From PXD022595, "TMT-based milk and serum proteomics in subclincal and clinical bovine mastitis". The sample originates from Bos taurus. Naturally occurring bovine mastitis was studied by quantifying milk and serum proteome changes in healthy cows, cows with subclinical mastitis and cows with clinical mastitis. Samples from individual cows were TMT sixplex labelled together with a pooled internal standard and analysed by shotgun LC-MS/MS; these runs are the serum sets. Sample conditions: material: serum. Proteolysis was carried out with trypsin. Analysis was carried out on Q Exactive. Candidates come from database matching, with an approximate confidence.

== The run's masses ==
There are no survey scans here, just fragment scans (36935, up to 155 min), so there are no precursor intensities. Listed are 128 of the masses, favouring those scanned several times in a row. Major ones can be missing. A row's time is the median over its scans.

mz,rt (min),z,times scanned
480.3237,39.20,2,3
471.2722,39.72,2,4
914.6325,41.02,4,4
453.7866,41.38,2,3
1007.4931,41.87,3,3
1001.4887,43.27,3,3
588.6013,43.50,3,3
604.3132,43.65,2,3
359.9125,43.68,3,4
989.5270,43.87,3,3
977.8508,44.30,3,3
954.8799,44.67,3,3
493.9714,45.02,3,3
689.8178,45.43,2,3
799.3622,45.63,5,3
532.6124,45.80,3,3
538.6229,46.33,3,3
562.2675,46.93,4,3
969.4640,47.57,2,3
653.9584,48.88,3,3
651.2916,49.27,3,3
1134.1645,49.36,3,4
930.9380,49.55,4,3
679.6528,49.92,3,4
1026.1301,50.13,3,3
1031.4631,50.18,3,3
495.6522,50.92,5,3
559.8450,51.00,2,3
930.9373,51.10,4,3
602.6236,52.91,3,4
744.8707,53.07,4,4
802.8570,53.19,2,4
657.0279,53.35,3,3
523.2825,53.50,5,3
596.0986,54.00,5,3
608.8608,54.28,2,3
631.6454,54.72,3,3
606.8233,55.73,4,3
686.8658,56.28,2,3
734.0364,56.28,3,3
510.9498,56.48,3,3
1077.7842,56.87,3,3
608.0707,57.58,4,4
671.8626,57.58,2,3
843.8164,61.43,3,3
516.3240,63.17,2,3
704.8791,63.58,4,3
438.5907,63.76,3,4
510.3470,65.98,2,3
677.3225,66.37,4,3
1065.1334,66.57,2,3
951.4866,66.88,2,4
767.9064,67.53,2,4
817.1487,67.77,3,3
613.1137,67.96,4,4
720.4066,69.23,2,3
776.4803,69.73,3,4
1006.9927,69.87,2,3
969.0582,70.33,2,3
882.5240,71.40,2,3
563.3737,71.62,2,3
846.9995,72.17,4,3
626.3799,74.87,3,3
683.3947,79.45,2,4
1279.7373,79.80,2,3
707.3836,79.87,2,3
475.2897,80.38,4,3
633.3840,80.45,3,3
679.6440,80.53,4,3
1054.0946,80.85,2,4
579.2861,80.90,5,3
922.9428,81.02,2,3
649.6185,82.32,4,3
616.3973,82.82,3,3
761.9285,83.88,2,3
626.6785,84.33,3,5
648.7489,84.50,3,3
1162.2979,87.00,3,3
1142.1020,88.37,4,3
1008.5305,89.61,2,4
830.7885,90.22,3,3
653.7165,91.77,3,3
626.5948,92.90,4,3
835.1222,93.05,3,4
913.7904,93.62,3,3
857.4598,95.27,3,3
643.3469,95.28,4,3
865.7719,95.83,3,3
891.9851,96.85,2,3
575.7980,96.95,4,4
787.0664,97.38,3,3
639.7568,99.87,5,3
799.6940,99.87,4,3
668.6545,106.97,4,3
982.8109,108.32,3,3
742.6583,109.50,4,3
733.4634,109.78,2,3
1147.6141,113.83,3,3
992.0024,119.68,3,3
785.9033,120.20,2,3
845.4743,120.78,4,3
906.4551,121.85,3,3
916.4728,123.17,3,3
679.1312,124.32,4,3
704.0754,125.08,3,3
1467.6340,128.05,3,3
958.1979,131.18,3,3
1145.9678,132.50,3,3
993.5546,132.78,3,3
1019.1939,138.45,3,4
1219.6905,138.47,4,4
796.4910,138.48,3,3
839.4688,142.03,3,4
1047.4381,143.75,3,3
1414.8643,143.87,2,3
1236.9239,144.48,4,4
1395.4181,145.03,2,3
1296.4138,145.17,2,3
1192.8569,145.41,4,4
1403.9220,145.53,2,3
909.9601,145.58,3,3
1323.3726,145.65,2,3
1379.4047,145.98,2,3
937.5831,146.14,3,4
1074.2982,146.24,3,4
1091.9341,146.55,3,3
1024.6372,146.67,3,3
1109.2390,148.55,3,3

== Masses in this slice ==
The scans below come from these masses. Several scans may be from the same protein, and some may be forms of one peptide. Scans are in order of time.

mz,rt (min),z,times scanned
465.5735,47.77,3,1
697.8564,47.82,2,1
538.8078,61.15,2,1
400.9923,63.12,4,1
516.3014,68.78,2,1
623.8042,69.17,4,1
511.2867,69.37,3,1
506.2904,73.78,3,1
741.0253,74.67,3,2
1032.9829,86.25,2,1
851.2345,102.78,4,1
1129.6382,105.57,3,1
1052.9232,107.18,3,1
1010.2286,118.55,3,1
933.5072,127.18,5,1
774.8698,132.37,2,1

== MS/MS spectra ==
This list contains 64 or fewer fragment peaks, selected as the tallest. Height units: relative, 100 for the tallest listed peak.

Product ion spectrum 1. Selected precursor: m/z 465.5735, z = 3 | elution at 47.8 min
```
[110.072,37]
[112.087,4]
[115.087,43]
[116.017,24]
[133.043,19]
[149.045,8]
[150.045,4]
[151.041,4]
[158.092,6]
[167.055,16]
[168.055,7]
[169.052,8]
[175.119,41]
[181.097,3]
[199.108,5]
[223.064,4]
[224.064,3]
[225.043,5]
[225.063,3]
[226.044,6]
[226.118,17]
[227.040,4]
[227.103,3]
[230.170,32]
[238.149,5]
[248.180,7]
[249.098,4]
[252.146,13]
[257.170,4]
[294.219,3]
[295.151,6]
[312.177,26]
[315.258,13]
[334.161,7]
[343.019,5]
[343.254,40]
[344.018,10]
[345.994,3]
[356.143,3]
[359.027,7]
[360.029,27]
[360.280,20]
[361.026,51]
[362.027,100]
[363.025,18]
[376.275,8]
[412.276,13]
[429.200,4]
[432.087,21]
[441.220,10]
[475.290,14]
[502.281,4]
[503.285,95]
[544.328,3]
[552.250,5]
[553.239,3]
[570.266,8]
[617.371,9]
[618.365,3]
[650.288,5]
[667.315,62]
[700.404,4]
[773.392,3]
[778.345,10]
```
Assignments:
110.072,Imm-H
112.087,Imm-R-NH3
133.043,Imm-C(cam)
158.092,y(1)-NH3
175.119,y(1)
199.108,internal-PE-CO
226.118,internal-PQ
227.103,internal-PE
230.170,intact tag
295.151,y(2)-NH3
312.177,y(2)
315.258,a(1)
334.161,y(5)++
343.254,b(1)
356.143,internal-PEE
441.220,y(3)
475.290,a(2)
503.285,b(2)
552.250,y(4)-H2O
553.239,y(4)-NH3
570.266,y(4)
650.288,y(5)-NH3
667.315,y(5)
778.345,y(6)-NH3
Hits:
  [+229.1629]-IC[+57.0215]PQPEEHR (high)

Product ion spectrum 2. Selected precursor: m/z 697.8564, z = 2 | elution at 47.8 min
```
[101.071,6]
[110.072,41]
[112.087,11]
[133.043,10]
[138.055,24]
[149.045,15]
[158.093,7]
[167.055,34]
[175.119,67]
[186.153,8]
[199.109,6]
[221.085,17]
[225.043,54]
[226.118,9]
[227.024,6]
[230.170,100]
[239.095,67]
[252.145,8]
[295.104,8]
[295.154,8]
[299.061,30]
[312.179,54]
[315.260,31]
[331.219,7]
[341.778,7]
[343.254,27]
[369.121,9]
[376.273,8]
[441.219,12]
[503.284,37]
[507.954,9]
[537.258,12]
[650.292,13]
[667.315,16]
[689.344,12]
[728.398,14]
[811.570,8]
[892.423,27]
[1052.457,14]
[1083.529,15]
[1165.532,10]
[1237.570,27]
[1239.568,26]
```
The same neutral mass as scan 1, at another charge and at about the same time. The peaks in common include scan 1's b(1), b(2), y(1), y(2), y(3) and y(5).
Assignments:
101.071,Imm-Q
110.072,Imm-H
112.087,Imm-R-NH3
133.043,Imm-C(cam)
158.093,y(1)-NH3
175.119,y(1)
226.118,internal-PQ
230.170,intact tag
295.154,y(2)-NH3
312.179,y(2)
315.260,a(1)
343.254,b(1)
441.219,y(3)
503.284,b(2)
650.292,y(5)-NH3
667.315,y(5)
689.344,precursor-NH3++
728.398,b(4)
892.423,y(7)
1052.457,y(8)
1083.529,b(7)
Hits:
  [+229.1629]-IC[+57.0215]PQPEEHR (high)

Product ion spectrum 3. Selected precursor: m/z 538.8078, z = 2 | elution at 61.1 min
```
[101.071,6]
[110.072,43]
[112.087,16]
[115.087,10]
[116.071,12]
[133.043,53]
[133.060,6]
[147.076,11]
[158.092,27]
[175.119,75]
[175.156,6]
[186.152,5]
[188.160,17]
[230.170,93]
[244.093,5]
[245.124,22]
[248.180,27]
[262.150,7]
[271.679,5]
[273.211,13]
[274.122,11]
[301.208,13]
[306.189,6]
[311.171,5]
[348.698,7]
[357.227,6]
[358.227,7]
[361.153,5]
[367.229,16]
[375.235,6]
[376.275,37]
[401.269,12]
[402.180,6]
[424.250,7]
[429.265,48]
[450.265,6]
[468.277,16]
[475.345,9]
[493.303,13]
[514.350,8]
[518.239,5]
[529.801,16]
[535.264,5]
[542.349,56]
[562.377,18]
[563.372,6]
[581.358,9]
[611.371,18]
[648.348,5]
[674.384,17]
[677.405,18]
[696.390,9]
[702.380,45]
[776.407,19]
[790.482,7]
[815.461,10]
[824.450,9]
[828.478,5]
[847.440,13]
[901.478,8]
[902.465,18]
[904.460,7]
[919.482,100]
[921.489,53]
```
Assignments:
112.087,Imm-R-NH3
133.043,Imm-C(cam)
158.092,y(1)-NH3
175.119,y(1)
230.170,intact tag
245.124,y(2)-NH3
262.150,y(2)
273.211,a(1)
301.208,b(1)
357.227,y(3)-H2O
358.227,b(2)
361.153,internal-C[+57.0215]LS
375.235,y(3)
401.269,a(3)
402.180,internal-GALC[+57.0215]
429.265,b(3)
518.239,y(4)-NH3
529.801,precursor-H2O++
535.264,y(4)
542.349,b(4)
648.348,y(5)
674.384,a(5)
702.380,b(5)
776.407,y(7)
815.461,b(6)
Hits:
  [+229.1629]-AGALC[+57.0215]LSR (high)

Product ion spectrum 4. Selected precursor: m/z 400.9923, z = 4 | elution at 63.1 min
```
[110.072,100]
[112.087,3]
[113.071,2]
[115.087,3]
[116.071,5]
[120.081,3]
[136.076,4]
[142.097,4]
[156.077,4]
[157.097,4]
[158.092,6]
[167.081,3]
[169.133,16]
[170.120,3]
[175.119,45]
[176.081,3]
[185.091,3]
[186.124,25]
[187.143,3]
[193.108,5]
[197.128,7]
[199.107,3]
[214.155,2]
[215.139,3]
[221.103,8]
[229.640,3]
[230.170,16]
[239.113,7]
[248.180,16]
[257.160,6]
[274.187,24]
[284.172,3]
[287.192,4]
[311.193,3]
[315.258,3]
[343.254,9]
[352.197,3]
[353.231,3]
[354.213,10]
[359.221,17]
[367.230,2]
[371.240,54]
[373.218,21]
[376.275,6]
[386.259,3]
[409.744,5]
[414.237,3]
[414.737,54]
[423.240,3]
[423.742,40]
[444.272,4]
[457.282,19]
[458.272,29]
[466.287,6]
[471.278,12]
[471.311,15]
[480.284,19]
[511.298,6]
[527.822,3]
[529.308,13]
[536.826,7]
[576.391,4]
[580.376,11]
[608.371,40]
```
Assignments:
110.072,Imm-H
112.087,Imm-R-NH3
157.097,internal-SP-CO
158.092,y(1)-NH3
167.081,internal-SP-H2O
169.133,internal-PV-CO
175.119,y(1)
185.091,internal-SP
186.124,y(3)++
187.143,internal-TL-CO
197.128,internal-PV
215.139,internal-TL
221.103,internal-HT-H2O
229.640,y(4)++
230.170,intact tag
239.113,internal-HT
257.160,y(2)-NH3
274.187,y(2)
315.258,a(1)
343.254,b(1)
352.197,internal-HTL
353.231,y(3)-H2O
354.213,y(3)-NH3
371.240,y(3)
373.218,b(4)++
414.737,b(5)-H2O++
423.742,b(5)++
458.272,y(4)
471.278,b(6)-H2O++
471.311,b(2)
480.284,b(6)++
511.298,y(5)-H2O
527.822,b(7)-H2O++
529.308,y(5)
536.826,b(7)++
580.376,a(3)
608.371,b(3)
Hits:
  [+229.1629]-IQHHTLLASPVR (high)

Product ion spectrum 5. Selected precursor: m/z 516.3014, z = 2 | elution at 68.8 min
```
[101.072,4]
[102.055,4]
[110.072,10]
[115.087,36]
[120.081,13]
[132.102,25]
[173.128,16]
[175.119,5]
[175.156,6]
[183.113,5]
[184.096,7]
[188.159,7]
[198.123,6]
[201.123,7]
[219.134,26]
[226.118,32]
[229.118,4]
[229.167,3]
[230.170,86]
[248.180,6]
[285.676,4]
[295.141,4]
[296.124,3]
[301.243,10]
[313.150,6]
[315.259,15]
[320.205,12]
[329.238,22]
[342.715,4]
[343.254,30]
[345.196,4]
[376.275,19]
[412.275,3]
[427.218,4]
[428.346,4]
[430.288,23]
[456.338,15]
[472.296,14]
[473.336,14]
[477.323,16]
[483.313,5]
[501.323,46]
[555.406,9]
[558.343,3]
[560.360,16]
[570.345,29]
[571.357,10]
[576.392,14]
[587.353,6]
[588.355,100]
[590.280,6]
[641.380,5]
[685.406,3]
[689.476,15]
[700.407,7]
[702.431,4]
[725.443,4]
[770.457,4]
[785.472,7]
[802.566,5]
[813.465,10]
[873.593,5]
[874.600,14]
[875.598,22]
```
Assignments:
101.072,Imm-Q
132.102,y(1)
201.123,y(2)-H2O
219.134,y(2)
230.170,intact tag
295.141,internal-SPQ-H2O
301.243,a(1)
313.150,internal-SPQ
329.238,b(1)
412.275,b(2)-H2O
427.218,y(4)-NH3
430.288,b(2)
483.313,b(3)-H2O
501.323,b(3)
560.360,a(4)
570.345,b(4)-H2O
588.355,b(4)
685.406,b(5)
785.472,a(6)
813.465,b(6)
Hits:
  [+229.1629]-VTASPQSL (high)

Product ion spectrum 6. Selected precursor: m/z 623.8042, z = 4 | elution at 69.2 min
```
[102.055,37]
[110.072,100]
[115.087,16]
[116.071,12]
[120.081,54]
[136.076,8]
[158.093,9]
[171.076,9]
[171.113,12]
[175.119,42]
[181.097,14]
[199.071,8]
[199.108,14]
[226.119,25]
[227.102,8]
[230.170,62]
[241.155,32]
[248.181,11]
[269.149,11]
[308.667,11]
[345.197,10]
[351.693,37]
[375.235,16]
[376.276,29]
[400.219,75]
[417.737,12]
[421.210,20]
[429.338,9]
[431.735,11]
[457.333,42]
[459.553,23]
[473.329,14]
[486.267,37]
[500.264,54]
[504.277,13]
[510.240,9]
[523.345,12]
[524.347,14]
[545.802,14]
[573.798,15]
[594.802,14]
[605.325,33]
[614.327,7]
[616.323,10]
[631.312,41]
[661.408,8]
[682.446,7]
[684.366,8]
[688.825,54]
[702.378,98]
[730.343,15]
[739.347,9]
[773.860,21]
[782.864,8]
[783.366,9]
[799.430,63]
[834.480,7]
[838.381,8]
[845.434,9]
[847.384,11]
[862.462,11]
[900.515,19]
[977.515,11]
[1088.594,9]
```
Assignments:
102.055,Imm-E
110.072,Imm-H
120.081,Imm-F
158.093,y(1)-NH3
171.113,internal-PT-CO
175.119,y(1)
181.097,internal-PT-H2O
199.108,internal-PT
227.102,internal-EP
230.170,intact tag
308.667,b(3)++
345.197,b(1)
351.693,y(6)++
375.235,y(3)
400.219,y(7)++
421.210,b(8)+++
431.735,b(5)++
459.553,b(9)+++
486.267,y(4)-H2O
500.264,b(6)++
504.277,y(4)
573.798,b(7)++
605.325,y(5)
616.323,b(3)
631.312,b(8)++
684.366,y(6)-H2O
688.825,b(9)++
702.378,y(6)
730.343,b(10)-H2O++
739.347,b(10)++
773.860,b(11)-H2O++
782.864,b(11)++
783.366,b(11)++ M+1
799.430,y(7)
838.381,b(12)-H2O++
845.434,b(5)-NH3
847.384,b(12)++
862.462,b(5)
Hits:
  [+229.1629]-N[+0.9840]RDFVHFDDTSEPPTETVR (high)

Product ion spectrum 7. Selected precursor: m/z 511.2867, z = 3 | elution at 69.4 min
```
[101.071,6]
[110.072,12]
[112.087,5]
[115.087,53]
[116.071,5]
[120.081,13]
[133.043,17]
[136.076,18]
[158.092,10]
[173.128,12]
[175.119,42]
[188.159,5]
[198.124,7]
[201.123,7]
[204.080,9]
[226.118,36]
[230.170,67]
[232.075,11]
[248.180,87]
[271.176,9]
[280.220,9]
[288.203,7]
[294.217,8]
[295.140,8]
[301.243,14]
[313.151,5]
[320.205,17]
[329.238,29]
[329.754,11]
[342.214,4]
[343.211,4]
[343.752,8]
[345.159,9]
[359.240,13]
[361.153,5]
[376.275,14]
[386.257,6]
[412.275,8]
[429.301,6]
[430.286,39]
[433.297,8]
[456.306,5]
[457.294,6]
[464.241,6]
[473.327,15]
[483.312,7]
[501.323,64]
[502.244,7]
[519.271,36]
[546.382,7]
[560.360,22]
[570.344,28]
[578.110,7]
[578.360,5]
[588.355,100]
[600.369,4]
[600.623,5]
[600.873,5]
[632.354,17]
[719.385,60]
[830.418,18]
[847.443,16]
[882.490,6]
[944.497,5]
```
Relative to scan 5, the neutral mass is about 500.25 Da heavier. Recurring here: scan 5's b(1), b(2), b(3) and b(4). Moved by the same mass: that scan's y(1) to 632.354 (y(5) here), y(2) to 719.385 (y(6) here).
Assignments:
101.071,Imm-Q
112.087,Imm-R-NH3
133.043,Imm-C(cam)
158.092,y(1)-NH3
173.128,internal-SL-CO
175.119,y(1)
198.124,internal-PQ-CO
201.123,internal-SL
204.080,internal-C[+57.0215]A-CO
226.118,internal-PQ
230.170,intact tag
232.075,internal-C[+57.0215]A
271.176,y(2)-NH3
288.203,y(2)
295.140,internal-SPQ-H2O
301.243,a(1)
313.151,internal-SPQ
329.238,b(1)
342.214,y(3)-NH3
345.159,internal-LC[+57.0215]A
359.240,y(3)
361.153,internal-SLC[+57.0215]
412.275,b(2)-H2O
430.286,b(2)
464.241,y(8)-NH3++
473.327,a(3)
483.312,b(3)-H2O
501.323,b(3)
502.244,y(4)-NH3
519.271,y(4)
560.360,a(4)
570.344,b(4)-H2O
588.355,b(4)
632.354,y(5)
719.385,y(6)
830.418,y(7)-NH3
847.443,y(7)
882.490,b(7)-H2O
944.497,y(8)
Hits:
  [+229.1629]-VTASPQSLC[+57.0215]ALR (high)

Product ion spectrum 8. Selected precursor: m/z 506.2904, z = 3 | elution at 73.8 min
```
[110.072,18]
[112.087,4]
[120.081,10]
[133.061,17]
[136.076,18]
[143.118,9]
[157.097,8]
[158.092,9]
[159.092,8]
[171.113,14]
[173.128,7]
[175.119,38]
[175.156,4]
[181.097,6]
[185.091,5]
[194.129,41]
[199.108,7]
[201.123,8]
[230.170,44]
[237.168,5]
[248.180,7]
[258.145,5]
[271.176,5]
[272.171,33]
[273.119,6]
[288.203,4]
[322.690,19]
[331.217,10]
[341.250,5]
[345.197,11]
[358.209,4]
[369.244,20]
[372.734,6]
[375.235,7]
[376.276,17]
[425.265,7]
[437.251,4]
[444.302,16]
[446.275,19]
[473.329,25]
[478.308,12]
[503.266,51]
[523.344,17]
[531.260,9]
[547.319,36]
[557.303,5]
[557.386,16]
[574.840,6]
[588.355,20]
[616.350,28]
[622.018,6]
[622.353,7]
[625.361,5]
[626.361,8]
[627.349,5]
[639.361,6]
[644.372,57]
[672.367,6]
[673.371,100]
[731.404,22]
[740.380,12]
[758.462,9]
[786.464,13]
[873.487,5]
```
Assignments:
112.087,Imm-R-NH3
143.118,internal-GL-CO
157.097,internal-SP-CO
158.092,y(1)-NH3
171.113,internal-GL
173.128,internal-LS-CO
175.119,y(1)
181.097,internal-PT-H2O
185.091,internal-SP
199.108,internal-PT
201.123,internal-LS
230.170,intact tag
258.145,internal-GLS
271.176,y(2)-NH3
288.203,y(2)
322.690,y(6)++
345.197,b(1)
358.209,y(3)-NH3
375.235,y(3)
446.275,y(4)
503.266,b(3)
547.319,y(5)
588.355,a(4)
616.350,b(4)
626.361,y(6)-H2O
627.349,y(6)-NH3
644.372,y(6)
673.371,b(5)
731.404,y(7)
873.487,b(7)
Hits:
  [+229.1629]-DTGLGLSPTASLR (high)

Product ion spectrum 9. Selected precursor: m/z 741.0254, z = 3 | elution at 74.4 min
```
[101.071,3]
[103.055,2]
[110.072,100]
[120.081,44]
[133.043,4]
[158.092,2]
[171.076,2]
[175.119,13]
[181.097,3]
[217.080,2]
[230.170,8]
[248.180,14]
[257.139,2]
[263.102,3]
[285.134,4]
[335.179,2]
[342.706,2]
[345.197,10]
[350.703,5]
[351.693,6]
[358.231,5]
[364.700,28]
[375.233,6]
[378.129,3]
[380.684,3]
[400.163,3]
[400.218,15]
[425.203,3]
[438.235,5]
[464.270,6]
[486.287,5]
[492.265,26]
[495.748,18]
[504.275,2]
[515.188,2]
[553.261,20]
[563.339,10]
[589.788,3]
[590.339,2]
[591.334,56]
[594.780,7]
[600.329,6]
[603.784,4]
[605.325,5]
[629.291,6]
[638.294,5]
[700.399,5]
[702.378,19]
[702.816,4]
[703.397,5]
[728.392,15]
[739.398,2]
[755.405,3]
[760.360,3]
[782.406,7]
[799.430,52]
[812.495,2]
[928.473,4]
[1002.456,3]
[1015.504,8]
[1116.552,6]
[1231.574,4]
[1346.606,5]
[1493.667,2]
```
Compared with scan 6, this peptide measures about 271.13 Da lighter. The peaks in common include that scan's y(1), y(3), y(4), y(5), y(6), y(6)++, y(7) and y(7)++. Shifted by that mass, divided by the ion's charge: scan 6's b(3) to 345.197 (b(1) here), b(5) to 591.334 (b(3) here), b(6)++ to 364.700 (b(4)++ here), b(7)++ to 438.235 (b(5)++ here), b(8)++ to 495.748 (b(6)++ here).
Assignments:
110.072,Imm-H
120.081,Imm-F
158.092,y(1)-NH3
175.119,y(1)
217.080,internal-DT
230.170,intact tag
257.139,internal-HF-CO
263.102,internal-FD
285.134,internal-HF
345.197,b(1)
351.693,y(6)++
364.700,b(4)++
375.233,y(3)
378.129,internal-FDD
400.163,internal-HFD
400.218,y(7)++
425.203,internal-EPPT
438.235,b(5)++
464.270,a(2)
492.265,b(2)
495.748,b(6)++
504.275,y(4)
515.188,internal-HFDD
553.261,b(7)++
563.339,a(3)
591.334,b(3)
594.780,b(8)-H2O++
603.784,b(8)++
605.325,y(5)
638.294,b(9)-H2O++
700.399,a(4)
702.378,y(6)
702.816,b(10)-H2O++
728.392,b(4)
782.406,y(7)-NH3
799.430,y(7)
928.473,y(8)
1015.504,y(9)
1116.552,y(10)
1231.574,y(11)
1346.606,y(12)
1493.667,y(13)
Hits:
  [+229.1629]-DFVHFDDTSEPPTETVR (high)

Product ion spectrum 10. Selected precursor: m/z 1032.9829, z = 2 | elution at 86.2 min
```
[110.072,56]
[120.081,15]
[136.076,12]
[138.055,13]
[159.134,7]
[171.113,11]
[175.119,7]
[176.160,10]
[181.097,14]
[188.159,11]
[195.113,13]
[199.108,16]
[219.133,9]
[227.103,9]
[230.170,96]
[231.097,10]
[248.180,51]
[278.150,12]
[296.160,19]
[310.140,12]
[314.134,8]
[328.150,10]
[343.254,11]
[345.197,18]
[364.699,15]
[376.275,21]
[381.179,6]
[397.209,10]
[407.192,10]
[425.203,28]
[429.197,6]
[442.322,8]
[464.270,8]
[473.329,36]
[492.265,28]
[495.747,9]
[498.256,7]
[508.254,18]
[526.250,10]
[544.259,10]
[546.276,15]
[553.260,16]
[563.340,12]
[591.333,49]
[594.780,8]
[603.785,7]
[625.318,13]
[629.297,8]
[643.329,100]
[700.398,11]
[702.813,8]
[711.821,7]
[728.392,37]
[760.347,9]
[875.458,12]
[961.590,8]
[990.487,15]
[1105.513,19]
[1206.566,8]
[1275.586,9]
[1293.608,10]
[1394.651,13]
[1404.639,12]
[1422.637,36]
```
Relative to scan 9, the neutral mass is about 156.10 Da lighter. Recurring here: scan 9's b(1), b(2), b(3), b(4) and b(8)++. Shifted by that mass: that scan's y(3) to 219.133 (y(2) here), y(6) to 546.276 (y(5) here), y(7) to 643.329 (y(6) here).
Assignments:
110.072,Imm-H
120.081,Imm-F
171.113,internal-PT-CO
181.097,internal-PT-H2O
195.113,internal-PP
199.108,internal-PT
219.133,y(2)
227.103,internal-EP
230.170,intact tag
231.097,internal-TE
278.150,internal-PPT-H2O
296.160,internal-PPT
310.140,internal-PTE-H2O
314.134,internal-SEP
328.150,internal-PTE
345.197,b(1)
425.203,internal-EPPT
429.197,internal-PTET
464.270,a(2)
492.265,b(2)
526.250,internal-PPTET
546.276,y(5)
563.340,a(3)
591.333,b(3)
594.780,b(8)-H2O++
603.785,b(8)++
625.318,y(6)-H2O
643.329,y(6)
700.398,a(4)
702.813,b(10)-H2O++
711.821,b(10)++
728.392,b(4)
760.347,b(11)++
875.458,b(5)
990.487,b(6)
1105.513,b(7)
1206.566,b(8)
1275.586,b(9)-H2O
1422.637,b(10)
Hits:
  [+229.1629]-DFVHFDDTSEPPTETV (high)

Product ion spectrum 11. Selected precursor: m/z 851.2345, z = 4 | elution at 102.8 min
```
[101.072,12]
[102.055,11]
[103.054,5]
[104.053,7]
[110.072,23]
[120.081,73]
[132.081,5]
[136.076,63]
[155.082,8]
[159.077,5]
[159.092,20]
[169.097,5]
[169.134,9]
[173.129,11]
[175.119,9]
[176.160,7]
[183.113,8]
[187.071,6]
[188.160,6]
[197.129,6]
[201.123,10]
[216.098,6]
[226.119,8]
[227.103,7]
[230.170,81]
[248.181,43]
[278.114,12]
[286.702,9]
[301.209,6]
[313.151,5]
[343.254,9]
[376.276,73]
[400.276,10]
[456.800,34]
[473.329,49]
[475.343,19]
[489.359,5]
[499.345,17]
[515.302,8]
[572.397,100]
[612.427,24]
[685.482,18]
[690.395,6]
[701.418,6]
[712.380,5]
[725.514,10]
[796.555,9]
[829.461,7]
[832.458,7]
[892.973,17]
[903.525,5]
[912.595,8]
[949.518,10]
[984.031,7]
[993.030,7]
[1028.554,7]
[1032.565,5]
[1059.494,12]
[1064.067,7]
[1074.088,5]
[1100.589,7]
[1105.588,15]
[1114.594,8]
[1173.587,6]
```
Assignments:
101.072,Imm-Q
102.055,Imm-E
104.053,Imm-M
136.076,Imm-Y
159.077,internal-SA
169.134,internal-PV-CO
173.129,internal-LS-CO
183.113,internal-LS-H2O
197.129,internal-PV
201.123,internal-LS
216.098,internal-QS
227.103,internal-PE
230.170,intact tag
278.114,internal-YN
286.702,y(3)++
301.209,b(1)
376.276,y(1)
400.276,b(2)
475.343,y(2)
515.302,b(3)
572.397,y(3)
685.482,y(4)
712.380,b(5)-H2O
829.461,b(6)
892.973,b(14)++
949.518,b(15)++
984.031,b(16)-H2O++
993.030,b(16)++
1028.554,b(17)++
1064.067,b(18)++
1105.588,b(19)-H2O++
1114.594,b(19)++
Hits:
  [+229.1629]-AVDQSVLLM[+15.9949]RPEAELSAATVYNLLPVK[+229.1629] (high)

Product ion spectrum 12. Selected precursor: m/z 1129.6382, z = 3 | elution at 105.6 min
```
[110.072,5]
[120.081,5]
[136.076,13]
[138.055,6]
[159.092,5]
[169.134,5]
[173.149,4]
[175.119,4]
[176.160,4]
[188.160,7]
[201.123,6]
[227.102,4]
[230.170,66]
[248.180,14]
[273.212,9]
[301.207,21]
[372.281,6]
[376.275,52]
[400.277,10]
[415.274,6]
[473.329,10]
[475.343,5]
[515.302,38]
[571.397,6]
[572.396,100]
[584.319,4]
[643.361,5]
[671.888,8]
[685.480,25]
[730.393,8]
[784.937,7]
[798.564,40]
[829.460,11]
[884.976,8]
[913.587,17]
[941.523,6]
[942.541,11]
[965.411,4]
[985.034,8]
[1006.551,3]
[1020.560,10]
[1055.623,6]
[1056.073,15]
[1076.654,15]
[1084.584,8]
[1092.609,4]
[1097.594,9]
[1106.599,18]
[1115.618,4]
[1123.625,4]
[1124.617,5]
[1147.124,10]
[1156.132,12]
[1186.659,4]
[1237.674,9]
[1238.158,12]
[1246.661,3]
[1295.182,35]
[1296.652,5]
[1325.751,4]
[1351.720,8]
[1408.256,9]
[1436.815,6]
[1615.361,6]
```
Against scan 11, the neutral mass is about 15.02 Da lighter. Shared peaks include that scan's b(1), b(2), b(3), b(6), y(1), y(2), y(3) and y(4).
Assignments:
136.076,Imm-Y
201.123,internal-LS
227.102,internal-PE
230.170,intact tag
273.212,a(1)
301.207,b(1)
372.281,a(2)
376.275,y(1)
400.277,b(2)
475.343,y(2)
515.302,b(3)
572.396,y(3)
643.361,b(4)
671.888,b(10)++
685.480,y(4)
730.393,b(5)
784.937,b(12)++
798.564,y(5)
829.460,b(6)
884.976,b(14)++
913.587,y(6)
941.523,b(15)++
942.541,b(7)
985.034,b(16)++
1020.560,b(17)++
1055.623,b(8)
1056.073,b(18)++
1076.654,y(7)
1092.609,y(18)-NH3++
1097.594,b(19)-H2O++
1106.599,b(19)++
1123.625,precursor-H2O+++
1147.124,b(20)-H2O++
1156.132,b(20)++
1186.659,b(9)
1237.674,b(21)++
1295.182,b(22)++
1325.751,b(10)-NH3
1351.720,b(23)++
1408.256,b(24)++
1436.815,y(24)++
Hits:
  [+229.1629]-AVDQSVLLMRPEAELSAATVYN[+0.9840]LLPVK[+229.1629] (high)

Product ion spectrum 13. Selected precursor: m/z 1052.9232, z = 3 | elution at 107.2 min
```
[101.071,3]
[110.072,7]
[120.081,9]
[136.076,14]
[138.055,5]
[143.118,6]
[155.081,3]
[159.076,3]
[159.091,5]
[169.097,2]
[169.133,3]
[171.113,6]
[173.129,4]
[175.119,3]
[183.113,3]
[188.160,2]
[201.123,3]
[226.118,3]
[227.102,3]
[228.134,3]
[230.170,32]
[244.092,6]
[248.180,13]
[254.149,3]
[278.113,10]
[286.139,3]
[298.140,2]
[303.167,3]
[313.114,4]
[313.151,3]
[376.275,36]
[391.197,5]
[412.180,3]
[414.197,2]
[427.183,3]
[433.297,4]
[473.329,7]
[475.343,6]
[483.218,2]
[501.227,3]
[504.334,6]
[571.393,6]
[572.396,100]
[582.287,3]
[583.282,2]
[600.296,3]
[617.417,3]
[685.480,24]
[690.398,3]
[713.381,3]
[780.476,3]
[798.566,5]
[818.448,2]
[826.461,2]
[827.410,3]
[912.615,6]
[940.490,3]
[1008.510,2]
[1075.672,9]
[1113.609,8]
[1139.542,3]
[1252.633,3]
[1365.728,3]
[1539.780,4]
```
Against scan 12, this peptide measures about 230.15 Da lighter. Recurring here: that scan's y(1), y(2), y(3), y(4) and y(5).
Assignments:
101.071,Imm-Q
136.076,Imm-Y
143.118,a(2)
159.076,internal-SA
171.113,b(2)
173.129,internal-LS-CO
183.113,internal-LS-H2O
201.123,internal-LS
227.102,internal-PE
228.134,internal-NL
230.170,intact tag
244.092,internal-DQ
278.113,internal-YN
286.139,b(3)
298.140,internal-PEA
376.275,y(1)
391.197,internal-YNL
414.197,b(4)
427.183,internal-PEAE
475.343,y(2)
483.218,b(5)-H2O
501.227,b(5)
572.396,y(3)
582.287,b(6)-H2O
600.296,b(6)
685.480,y(4)
713.381,b(7)
798.566,y(5)
826.461,b(8)
912.615,y(6)
940.490,b(9)-NH3
1075.672,y(7)
1113.609,b(10)
1539.780,b(14)
Hits:
  AVDQSVLLMRPEAELSAATVYNLLPVK[+229.1629] (high)

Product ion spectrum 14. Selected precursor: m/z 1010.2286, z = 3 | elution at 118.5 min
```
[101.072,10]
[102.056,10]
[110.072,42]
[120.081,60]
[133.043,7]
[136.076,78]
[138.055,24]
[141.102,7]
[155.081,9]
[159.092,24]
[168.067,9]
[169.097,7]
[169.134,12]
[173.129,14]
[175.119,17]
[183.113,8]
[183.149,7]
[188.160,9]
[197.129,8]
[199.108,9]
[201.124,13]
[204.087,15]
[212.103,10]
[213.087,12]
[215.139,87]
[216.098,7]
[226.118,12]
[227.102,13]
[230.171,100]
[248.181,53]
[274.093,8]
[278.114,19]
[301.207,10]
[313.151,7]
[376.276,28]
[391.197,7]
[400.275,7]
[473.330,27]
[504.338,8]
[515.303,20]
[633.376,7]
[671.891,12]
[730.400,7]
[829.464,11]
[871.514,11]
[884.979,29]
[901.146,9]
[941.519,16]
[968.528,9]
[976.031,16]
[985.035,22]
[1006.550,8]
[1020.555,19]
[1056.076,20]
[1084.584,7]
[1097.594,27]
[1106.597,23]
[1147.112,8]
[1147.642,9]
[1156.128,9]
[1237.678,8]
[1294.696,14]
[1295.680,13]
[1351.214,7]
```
Compared with scan 12, this peptide measures about 358.23 Da lighter. The peaks in common include scan 12's b(14)++, b(15)++, b(16)++, b(17)++, b(18)++, b(19)++, b(20)++ and b(21)++.
Assignments:
101.072,Imm-Q
102.056,Imm-E
136.076,Imm-Y
197.129,y(2)-H2O
215.139,y(2)
230.171,intact tag
301.207,b(1)
391.197,internal-YNL
400.275,b(2)
515.303,b(3)
671.891,b(10)++
730.400,b(5)
829.464,b(6)
884.979,b(14)++
941.519,b(15)++
976.031,b(16)-H2O++
985.035,b(16)++
1020.555,b(17)++
1056.076,b(18)++
1097.594,b(19)-H2O++
1106.597,b(19)++
1147.642,y(11)
1156.128,b(20)++
1237.678,b(21)++
1294.696,b(22)++
1351.214,b(23)++
Hits:
  [+229.1629]-AVDQSVLLMRPEAELSAATVYNLLPV (high)

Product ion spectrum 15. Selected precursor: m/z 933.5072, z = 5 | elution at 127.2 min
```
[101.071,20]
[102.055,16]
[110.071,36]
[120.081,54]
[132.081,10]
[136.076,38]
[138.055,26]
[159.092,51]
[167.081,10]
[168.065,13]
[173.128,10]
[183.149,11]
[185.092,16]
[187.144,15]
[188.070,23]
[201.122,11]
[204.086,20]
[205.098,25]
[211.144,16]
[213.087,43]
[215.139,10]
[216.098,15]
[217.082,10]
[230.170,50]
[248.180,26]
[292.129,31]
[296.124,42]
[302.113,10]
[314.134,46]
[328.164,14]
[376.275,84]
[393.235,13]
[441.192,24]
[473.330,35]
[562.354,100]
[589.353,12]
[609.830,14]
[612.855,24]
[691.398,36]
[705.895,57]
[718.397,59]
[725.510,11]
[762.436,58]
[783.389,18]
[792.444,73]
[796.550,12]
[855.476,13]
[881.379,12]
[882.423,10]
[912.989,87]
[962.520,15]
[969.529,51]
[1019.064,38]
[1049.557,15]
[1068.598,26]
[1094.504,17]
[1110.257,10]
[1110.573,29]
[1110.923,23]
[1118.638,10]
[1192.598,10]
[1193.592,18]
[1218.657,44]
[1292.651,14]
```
Assignments:
102.055,Imm-E
110.071,Imm-H
120.081,Imm-F
136.076,Imm-Y
159.092,Imm-W
173.128,internal-VT-CO
185.092,internal-PD-CO
187.144,internal-TI-CO
201.122,internal-VT
213.087,internal-PD
215.139,internal-TI
217.082,internal-DT
230.170,intact tag
296.124,internal-PDT-H2O
302.113,internal-WD
314.134,internal-PDT
376.275,y(1)
562.354,y(2)
609.830,y(8)++
612.855,b(6)++
691.398,y(3)
705.895,b(7)++
762.436,b(8)++
792.444,y(4)
855.476,b(9)++
912.989,b(10)++
969.529,b(11)++
1019.064,b(12)++
1049.557,b(23)+++
1068.598,b(13)++
1218.657,y(8)
Hits:
  [+229.1629]-K[+229.1629]YFPETWIWDLVVVSSSGVHEVEVTVPDTITEWK[+229.1629] (fairly high)

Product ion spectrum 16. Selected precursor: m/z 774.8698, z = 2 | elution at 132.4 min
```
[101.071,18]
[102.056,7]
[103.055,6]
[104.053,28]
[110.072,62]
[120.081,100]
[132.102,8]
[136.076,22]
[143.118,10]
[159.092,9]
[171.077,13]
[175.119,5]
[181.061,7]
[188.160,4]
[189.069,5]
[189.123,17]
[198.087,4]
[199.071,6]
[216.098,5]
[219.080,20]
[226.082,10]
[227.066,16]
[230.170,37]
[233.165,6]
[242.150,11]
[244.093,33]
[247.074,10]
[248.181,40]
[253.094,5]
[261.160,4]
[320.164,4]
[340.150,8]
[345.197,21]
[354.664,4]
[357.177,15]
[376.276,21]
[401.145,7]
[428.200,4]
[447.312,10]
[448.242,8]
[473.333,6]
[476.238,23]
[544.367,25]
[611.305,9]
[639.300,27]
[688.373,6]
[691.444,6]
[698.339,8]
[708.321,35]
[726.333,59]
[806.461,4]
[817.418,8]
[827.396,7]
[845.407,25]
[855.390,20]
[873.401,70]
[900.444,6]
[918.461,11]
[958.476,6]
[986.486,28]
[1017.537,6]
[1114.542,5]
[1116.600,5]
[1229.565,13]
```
Assignments:
101.071,Imm-Q
104.053,Imm-M
120.081,Imm-F
132.102,y(1)
136.076,Imm-Y
189.069,internal-MG
189.123,y(2)
216.098,internal-QD-CO
219.080,internal-DM-CO
230.170,intact tag
233.165,internal-FL-CO
242.150,internal-LQ
244.093,internal-QD
247.074,internal-DM
261.160,internal-FL
320.164,y(3)
345.197,b(1)
357.177,internal-LQD
448.242,a(2)
476.238,b(2)
611.305,a(3)
639.300,b(3)
698.339,a(4)
708.321,b(4)-H2O
726.333,b(4)
845.407,a(5)
855.390,b(5)-H2O
873.401,b(5)
986.486,b(6)
1114.542,b(7)
1229.565,b(8)
Hits:
  [+229.1629]-DMYSFLQDMGL (high)

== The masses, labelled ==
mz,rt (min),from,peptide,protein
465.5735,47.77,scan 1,[+229.1629]-IC[+57.0215]PQPEEHR,A2M
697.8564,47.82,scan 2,[+229.1629]-IC[+57.0215]PQPEEHR,A2M
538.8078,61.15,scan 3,[+229.1629]-AGALC[+57.0215]LSR,A2M
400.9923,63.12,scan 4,[+229.1629]-IQHHTLLASPVR,A2M
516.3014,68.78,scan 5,[+229.1629]-VTASPQSL,A2M
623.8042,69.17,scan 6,[+229.1629]-N[+0.9840]RDFVHFDDTSEPPTETVR,A2M
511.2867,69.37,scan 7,[+229.1629]-VTASPQSLC[+57.0215]ALR,A2M
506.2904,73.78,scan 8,[+229.1629]-DTGLGLSPTASLR,A2M
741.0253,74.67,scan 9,[+229.1629]-DFVHFDDTSEPPTETVR,A2M
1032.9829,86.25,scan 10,[+229.1629]-DFVHFDDTSEPPTETV,A2M
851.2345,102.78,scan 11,[+229.1629]-AVDQSVLLM[+15.9949]RPEAELSAATVYNLLPVK[+229.1629],A2M
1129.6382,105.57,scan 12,[+229.1629]-AVDQSVLLMRPEAELSAATVYN[+0.9840]LLPVK[+229.1629],A2M
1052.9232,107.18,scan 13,AVDQSVLLMRPEAELSAATVYNLLPVK[+229.1629],A2M
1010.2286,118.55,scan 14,[+229.1629]-AVDQSVLLMRPEAELSAATVYNLLPV,A2M
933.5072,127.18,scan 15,[+229.1629]-K[+229.1629]YFPETWIWDLVVVSSSGVHEVEVTVPDTITEWK[+229.1629],A2M
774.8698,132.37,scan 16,[+229.1629]-DMYSFLQDMGL,A2M

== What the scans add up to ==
- Scans 1, 2, 3, 4, 5, 6, 7, 8, 9, 10, 11, 12, 13, 14, 15 and 16: 13 peptides of Alpha-2-macroglobulin (A2M, Q7SIH1). These scans cover residues 587-625, 667-677, 690-710 and 716-789 of its 1510 residues.